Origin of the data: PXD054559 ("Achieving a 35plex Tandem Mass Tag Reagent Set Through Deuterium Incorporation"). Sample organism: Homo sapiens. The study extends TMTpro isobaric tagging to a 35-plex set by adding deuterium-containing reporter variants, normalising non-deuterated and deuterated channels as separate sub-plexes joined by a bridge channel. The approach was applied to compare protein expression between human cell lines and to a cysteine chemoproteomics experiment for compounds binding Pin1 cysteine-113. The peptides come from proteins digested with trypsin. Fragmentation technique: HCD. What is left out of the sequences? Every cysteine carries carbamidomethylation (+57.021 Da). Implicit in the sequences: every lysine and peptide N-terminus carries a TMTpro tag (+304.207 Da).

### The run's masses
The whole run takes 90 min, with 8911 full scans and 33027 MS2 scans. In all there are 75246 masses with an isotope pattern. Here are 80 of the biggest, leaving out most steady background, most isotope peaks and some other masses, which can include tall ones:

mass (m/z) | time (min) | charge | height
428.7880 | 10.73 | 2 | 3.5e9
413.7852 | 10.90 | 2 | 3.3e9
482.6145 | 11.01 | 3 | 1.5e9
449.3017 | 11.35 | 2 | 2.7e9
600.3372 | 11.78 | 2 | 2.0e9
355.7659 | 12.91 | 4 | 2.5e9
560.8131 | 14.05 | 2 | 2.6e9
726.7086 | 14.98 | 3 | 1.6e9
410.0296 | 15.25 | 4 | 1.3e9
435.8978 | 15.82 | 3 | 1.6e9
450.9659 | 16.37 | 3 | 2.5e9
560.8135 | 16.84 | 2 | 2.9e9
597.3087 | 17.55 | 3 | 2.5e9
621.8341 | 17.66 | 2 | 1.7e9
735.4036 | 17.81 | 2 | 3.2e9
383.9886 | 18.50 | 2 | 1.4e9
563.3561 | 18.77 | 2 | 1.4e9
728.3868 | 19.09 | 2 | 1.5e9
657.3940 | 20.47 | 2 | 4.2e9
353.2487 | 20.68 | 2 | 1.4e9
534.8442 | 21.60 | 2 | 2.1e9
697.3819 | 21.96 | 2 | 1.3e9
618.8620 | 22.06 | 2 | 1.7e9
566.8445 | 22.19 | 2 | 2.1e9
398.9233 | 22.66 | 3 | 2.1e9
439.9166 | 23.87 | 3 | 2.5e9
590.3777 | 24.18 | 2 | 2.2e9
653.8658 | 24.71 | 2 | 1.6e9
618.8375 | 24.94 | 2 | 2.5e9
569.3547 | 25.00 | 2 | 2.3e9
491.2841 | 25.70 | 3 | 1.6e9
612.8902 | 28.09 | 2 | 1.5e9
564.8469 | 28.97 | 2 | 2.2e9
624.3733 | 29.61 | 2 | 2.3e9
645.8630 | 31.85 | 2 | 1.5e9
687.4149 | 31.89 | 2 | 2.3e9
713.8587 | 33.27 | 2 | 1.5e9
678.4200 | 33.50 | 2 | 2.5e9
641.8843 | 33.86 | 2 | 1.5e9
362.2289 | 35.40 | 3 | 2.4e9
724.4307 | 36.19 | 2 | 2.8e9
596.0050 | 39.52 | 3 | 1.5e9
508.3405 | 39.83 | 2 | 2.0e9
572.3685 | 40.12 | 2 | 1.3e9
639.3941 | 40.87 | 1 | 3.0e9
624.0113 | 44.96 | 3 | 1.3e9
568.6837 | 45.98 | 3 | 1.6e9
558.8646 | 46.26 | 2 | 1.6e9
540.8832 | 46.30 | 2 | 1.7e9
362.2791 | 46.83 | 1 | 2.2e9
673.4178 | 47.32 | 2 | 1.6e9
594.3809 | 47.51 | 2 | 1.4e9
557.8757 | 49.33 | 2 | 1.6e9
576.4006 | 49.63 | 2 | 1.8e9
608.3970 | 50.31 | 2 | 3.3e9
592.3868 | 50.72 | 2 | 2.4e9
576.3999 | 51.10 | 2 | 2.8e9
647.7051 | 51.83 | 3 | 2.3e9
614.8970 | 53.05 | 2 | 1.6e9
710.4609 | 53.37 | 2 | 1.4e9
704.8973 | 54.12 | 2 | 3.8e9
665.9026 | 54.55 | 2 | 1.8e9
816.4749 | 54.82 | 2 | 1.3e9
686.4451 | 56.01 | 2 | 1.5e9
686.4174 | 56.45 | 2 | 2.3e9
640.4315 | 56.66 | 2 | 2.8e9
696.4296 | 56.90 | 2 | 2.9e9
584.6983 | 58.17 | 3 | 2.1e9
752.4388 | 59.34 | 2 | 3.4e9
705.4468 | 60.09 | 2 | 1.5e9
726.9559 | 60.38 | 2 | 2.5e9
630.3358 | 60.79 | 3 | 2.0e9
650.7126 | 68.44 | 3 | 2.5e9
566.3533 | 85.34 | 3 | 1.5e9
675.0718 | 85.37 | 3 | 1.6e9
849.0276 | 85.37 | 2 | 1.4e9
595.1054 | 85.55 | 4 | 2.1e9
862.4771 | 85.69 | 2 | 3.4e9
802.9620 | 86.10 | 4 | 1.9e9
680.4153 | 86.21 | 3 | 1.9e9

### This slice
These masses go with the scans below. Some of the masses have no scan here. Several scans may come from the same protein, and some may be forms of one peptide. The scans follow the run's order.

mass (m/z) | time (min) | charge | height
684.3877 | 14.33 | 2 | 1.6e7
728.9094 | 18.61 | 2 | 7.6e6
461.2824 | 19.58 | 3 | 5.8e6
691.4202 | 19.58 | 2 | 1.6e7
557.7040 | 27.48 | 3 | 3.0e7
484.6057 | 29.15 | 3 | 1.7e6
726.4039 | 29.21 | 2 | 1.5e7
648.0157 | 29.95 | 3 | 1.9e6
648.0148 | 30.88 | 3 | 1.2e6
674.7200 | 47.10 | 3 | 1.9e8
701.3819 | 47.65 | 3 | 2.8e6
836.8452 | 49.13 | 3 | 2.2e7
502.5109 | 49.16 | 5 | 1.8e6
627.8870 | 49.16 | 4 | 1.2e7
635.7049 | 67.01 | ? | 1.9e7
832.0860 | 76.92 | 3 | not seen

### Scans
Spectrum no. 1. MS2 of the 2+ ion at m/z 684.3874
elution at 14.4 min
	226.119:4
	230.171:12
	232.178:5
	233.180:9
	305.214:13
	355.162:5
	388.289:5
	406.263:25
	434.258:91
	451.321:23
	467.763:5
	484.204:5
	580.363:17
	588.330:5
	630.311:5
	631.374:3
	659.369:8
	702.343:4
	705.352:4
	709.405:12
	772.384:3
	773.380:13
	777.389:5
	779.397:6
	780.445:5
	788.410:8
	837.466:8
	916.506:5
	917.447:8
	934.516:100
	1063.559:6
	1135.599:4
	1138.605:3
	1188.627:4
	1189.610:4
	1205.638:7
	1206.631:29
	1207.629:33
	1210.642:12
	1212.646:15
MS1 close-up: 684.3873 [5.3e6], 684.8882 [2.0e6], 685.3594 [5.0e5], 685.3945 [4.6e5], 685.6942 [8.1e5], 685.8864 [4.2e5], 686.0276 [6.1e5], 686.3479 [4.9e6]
Peak labels: int PGA = 226.12, intact tag = 305.21, int PGAE = 355.16, a1 = 406.26, b1 = 434.26, y1 = 451.32, y6²⁺ = 467.76, int PGAEE = 484.20, y2 = 580.36, b3 = 588.33, a4 = 631.37, b4 = 659.37, y3 = 709.41, y4 = 780.45, b5 = 788.41, y5 = 837.47, y6-H2O = 916.51, b6 = 917.45, y6 = 934.52
Leading candidate: EPGAEEK - very strong, 99%

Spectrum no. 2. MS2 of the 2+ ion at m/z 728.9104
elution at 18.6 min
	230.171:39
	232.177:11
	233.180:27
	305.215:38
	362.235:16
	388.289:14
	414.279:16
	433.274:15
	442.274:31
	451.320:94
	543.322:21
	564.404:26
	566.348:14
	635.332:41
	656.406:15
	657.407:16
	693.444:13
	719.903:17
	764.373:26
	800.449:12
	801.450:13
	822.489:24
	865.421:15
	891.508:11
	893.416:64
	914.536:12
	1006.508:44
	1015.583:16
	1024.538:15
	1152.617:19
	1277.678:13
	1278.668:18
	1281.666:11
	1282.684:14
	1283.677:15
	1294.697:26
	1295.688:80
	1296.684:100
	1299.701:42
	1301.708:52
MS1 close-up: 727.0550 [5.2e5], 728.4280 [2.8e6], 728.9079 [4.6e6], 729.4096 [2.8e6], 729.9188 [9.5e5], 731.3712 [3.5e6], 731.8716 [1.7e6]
Peak labels: intact tag = 305.22, b1 = 362.24, b2 = 433.27, y1 = 451.32, y2 = 564.40, b4 = 635.33, y3 = 693.44, prec-H2O²⁺ = 719.90, b5 = 764.37, y4 = 822.49, a6 = 865.42, b6 = 893.42, b7 = 1006.51, y6 = 1024.54
Leading candidate: GASDEEIK - very strong, 99%

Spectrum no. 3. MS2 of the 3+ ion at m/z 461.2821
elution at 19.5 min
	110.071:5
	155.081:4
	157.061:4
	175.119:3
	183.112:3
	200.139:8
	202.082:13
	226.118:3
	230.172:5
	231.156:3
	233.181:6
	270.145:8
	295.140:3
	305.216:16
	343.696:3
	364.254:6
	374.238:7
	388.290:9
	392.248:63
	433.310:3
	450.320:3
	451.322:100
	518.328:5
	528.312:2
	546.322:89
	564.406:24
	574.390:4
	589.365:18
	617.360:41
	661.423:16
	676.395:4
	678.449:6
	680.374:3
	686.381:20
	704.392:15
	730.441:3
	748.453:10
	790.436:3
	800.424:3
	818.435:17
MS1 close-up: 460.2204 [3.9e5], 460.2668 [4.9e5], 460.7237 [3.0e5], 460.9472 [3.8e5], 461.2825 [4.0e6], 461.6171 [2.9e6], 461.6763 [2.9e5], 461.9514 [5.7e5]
Peak labels: int PG = 155.08, int SN = 202.08, int PGA = 226.12, intact tag = 305.22, a1 = 364.25, y4-H2O²⁺ = 374.24, b1 = 392.25, y1-H2O = 433.31, y1 = 451.32, a3 = 518.33, b3-H2O = 528.31, b3 = 546.32, y2 = 564.41, a4 = 589.37, b4 = 617.36, y3-NH3 = 661.42, a5 = 676.40, y3 = 678.45, b5-H2O = 686.38, b5 = 704.39, y4-NH3 = 748.45, a6 = 790.44, b6-H2O = 800.42, b6 = 818.44
Leading candidate: SPGASNLK - very strong, 99%

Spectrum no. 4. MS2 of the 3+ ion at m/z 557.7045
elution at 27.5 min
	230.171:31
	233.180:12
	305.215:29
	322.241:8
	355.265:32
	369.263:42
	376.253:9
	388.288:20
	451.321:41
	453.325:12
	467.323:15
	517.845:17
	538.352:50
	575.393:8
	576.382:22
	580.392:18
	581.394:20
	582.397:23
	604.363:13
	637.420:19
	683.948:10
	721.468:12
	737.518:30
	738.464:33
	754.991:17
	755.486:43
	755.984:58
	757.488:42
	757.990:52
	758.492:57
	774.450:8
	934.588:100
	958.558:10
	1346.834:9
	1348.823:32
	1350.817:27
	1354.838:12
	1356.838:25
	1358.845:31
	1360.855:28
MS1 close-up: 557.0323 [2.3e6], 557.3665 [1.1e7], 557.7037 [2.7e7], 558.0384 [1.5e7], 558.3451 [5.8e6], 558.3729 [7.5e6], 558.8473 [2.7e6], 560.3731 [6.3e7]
Peak labels: intact tag = 305.22, b1²⁺ = 369.26, y1 = 451.32, b3²⁺ = 467.32, b4²⁺ = 517.85, y2 = 538.35, y3 = 637.42, b1 = 737.52, y4 = 738.46, y6 = 934.59
Leading candidate: KPVTVSK - very strong, 99%

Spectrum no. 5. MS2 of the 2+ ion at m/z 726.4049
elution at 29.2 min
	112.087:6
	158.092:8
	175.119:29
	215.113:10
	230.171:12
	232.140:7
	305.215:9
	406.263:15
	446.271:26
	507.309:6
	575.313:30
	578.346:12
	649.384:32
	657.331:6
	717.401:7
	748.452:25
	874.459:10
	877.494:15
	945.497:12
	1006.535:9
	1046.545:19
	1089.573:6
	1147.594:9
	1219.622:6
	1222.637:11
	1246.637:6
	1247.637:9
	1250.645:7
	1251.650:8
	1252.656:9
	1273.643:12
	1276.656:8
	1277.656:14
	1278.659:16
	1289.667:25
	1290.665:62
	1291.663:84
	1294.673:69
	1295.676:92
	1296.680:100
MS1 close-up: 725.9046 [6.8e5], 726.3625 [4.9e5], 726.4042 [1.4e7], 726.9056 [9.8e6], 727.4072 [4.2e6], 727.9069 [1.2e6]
Peak labels: imm. R-NH3 = 112.09, y1-NH3 = 158.09, y1 = 175.12, y2-NH3 = 215.11, y2 = 232.14, intact tag = 305.22, b1 = 406.26, y4 = 446.27, b2 = 507.31, y5 = 575.31, b3 = 578.35, b4 = 649.38, prec-H2O²⁺ = 717.40, b5 = 748.45, y8 = 874.46, b6 = 877.49, y9 = 945.50, b7 = 1006.54, y10 = 1046.55, b8-H2O = 1089.57
Leading candidate: TTAAVEETIGR - very strong, 99%

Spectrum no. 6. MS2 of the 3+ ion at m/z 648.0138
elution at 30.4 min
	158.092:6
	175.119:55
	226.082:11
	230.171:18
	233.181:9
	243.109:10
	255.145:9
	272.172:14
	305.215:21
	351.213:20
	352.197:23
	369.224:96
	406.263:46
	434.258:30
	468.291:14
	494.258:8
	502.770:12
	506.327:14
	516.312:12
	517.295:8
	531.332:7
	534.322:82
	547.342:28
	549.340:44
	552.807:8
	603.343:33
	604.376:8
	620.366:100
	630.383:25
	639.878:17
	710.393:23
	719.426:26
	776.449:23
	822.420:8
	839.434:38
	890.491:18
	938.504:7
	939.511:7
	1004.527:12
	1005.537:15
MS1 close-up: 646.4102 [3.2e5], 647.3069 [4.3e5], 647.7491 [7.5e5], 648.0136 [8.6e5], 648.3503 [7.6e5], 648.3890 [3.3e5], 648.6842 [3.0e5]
Peak labels: y1-NH3 = 158.09, y1 = 175.12, int NQ = 243.11, y2-NH3 = 255.15, y2 = 272.17, intact tag = 305.22, y3-H2O = 351.21, y3-NH3 = 352.20, y3 = 369.22, a1 = 406.26, b1 = 434.26, y4 = 468.29, b2 = 547.34, b3-H2O = 630.38, y6 = 710.39, b4 = 719.43, b5 = 776.45, y7 = 839.43, b6 = 890.49, y8 = 938.50, y8 13C = 939.51, b7 = 1004.53, b7 13C = 1005.54
Leading candidate: ELTAGNNVENQVPPR - very strong, 99%

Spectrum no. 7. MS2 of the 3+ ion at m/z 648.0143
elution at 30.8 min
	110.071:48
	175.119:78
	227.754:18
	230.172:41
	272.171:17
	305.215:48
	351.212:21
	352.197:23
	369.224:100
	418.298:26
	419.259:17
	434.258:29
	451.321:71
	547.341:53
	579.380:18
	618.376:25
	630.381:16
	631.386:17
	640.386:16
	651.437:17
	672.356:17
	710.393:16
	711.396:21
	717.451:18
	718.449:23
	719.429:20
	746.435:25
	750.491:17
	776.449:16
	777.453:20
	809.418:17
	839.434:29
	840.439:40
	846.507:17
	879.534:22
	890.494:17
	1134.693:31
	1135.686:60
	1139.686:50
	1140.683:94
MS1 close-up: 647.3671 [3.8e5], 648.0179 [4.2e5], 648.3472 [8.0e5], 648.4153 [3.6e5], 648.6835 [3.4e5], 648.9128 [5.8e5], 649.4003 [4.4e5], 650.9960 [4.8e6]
Same precursor as scan 6 and at about the same time. The peaks in common include scan 6's b4, b5, b6, y1, y2, y3, y6 and y7.
Peak labels: y1 = 175.12, y2 = 272.17, intact tag = 305.22, y3-H2O = 351.21, y3-NH3 = 352.20, y3 = 369.22, b1 = 434.26, b2 = 547.34, b3-H2O = 630.38, y6 = 710.39, b4 = 719.43, b5 = 776.45, y7 = 839.43, b6 = 890.49
Leading candidate: ELTAGNNVENQVPPR - very strong, 99%

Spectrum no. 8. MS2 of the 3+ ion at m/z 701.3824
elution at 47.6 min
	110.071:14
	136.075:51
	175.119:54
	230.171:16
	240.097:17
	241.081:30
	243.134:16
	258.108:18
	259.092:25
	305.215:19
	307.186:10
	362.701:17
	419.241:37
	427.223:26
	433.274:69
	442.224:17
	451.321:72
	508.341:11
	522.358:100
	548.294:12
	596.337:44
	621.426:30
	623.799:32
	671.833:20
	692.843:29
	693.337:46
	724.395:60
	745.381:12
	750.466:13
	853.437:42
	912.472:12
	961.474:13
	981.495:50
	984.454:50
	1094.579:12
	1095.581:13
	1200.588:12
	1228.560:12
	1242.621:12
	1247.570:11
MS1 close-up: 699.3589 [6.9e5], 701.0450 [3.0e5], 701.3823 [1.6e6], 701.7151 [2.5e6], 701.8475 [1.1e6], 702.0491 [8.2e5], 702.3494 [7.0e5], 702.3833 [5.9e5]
Peak labels: imm. Y = 136.08, int QE-H2O = 240.10, int EE-H2O = 241.08, int LE = 243.13, int QE = 258.11, int EE = 259.09, intact tag = 305.22, b1 = 433.27, y1 = 451.32, y2 = 522.36, b2 = 596.34, y3 = 621.43, b3 = 724.40, y4 = 750.47, b4 = 853.44, b5 = 981.50, b6 = 1094.58, b6 13C = 1095.58
Leading candidate: QYQEQLEEEVAK - very strong, 99%

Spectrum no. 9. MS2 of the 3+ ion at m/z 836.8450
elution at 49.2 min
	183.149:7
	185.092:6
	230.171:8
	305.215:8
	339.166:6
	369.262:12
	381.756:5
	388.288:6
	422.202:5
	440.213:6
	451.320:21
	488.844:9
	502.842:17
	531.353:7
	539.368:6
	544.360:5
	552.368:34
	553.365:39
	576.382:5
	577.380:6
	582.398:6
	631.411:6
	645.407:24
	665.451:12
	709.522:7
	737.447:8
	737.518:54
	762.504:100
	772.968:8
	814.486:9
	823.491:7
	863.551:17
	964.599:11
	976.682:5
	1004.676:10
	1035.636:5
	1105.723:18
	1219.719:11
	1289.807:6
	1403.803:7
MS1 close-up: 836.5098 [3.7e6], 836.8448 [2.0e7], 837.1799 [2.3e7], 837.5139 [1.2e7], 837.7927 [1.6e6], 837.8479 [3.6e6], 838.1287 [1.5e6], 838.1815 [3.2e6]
Peak labels: int PS = 185.09, intact tag = 305.22, b1²⁺ = 369.26, y4²⁺ = 381.76, int PSPSA = 440.21, y1 = 451.32, b4²⁺ = 502.84, b5-H2O²⁺ = 544.36, y2 = 552.37, b5²⁺ = 553.37, b7²⁺ = 645.41, y3 = 665.45, a1 = 709.52, b9²⁺ = 737.45, b1 = 737.52, y4 = 762.50, b10²⁺ = 772.97, b11-H2O²⁺ = 814.49, b11²⁺ = 823.49, y5 = 863.55, y6 = 964.60, a4 = 976.68, b4 = 1004.68, y7 = 1035.64, b5 = 1105.72, y9 = 1219.72, b7 = 1289.81, y11 = 1403.80
Leading candidate: KPGLTPSPSATTPLTK - very strong, 99%

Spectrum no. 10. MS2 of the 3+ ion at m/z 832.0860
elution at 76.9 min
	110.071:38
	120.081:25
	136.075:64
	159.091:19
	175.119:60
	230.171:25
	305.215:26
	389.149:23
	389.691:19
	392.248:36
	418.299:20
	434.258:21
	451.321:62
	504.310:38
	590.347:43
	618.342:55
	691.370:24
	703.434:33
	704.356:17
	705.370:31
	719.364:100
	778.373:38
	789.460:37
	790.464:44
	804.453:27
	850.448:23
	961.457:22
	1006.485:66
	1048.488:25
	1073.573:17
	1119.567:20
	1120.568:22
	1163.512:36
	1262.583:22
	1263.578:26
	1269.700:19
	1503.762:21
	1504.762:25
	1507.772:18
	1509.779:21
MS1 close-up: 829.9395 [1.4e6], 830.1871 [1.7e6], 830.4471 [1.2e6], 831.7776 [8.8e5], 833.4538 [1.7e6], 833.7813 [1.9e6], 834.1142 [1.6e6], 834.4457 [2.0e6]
Peak labels: y1 = 175.12, intact tag = 305.22, int CLD = 389.15, b1 = 392.25, a3 = 590.35, b3 = 618.34, y6 = 704.36, b4 = 778.37, y9 = 961.46, b6 = 1006.49, y10 = 1048.49, b7 = 1119.57, b7 13C = 1120.57, y11 = 1163.51, y12 = 1262.58, y12 13C = 1263.58
Leading candidate: SPECLDLLVDSGAEVEATER - very strong, 99%

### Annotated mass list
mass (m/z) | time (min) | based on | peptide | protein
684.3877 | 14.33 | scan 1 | EPGAEEK | DNAJB1
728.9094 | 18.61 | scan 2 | GASDEEIK | DNAJB1
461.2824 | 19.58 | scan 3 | SPGASNLK | NFKB2
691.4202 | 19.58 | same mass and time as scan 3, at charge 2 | SPGASNLK | NFKB2
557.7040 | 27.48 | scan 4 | KPVTVSK | CTTNBP2NL
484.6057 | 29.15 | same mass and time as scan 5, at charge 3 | TTAAVEETIGR | AKAP9
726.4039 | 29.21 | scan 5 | TTAAVEETIGR | AKAP9
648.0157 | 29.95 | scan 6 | ELTAGNNVENQVPPR | CTTNBP2NL
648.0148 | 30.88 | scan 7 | ELTAGNNVENQVPPR | CTTNBP2NL
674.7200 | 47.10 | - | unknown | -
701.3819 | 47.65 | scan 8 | QYQEQLEEEVAK | AKAP9
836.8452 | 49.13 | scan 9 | KPGLTPSPSATTPLTK | CTTNBP2NL
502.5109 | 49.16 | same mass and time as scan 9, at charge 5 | KPGLTPSPSATTPLTK | CTTNBP2NL
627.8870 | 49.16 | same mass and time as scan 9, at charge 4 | KPGLTPSPSATTPLTK | CTTNBP2NL
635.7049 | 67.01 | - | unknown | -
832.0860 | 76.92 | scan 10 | SPECLDLLVDSGAEVEATER | NFKB2

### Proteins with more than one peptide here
- Scans 1 and 2: 2 peptides of DnaJ homolog subfamily B member 1 (DNAJB1, P25685). These scans cover residues 14-21 and 38-44 of its 340 residues.
- Scans 3 and 10: 2 peptides of Nuclear factor NF-kappa-B p100 subunit (NFKB2, Q00653). These scans cover residues 222-229 and 612-631 of its 900 residues.
- Scans 4, 6, 7 and 9: 3 peptides of CTTNBP2 N-terminal-like protein (CTTNBP2NL, Q9P2B4). These scans cover residues 292-298, 361-375 and 586-601 of its 639 residues.
- Scans 5 and 8: 2 peptides of A-kinase anchor protein 9 (AKAP9, Q99996). These scans cover residues 1435-1446 and 1741-1751 of its 3907 residues.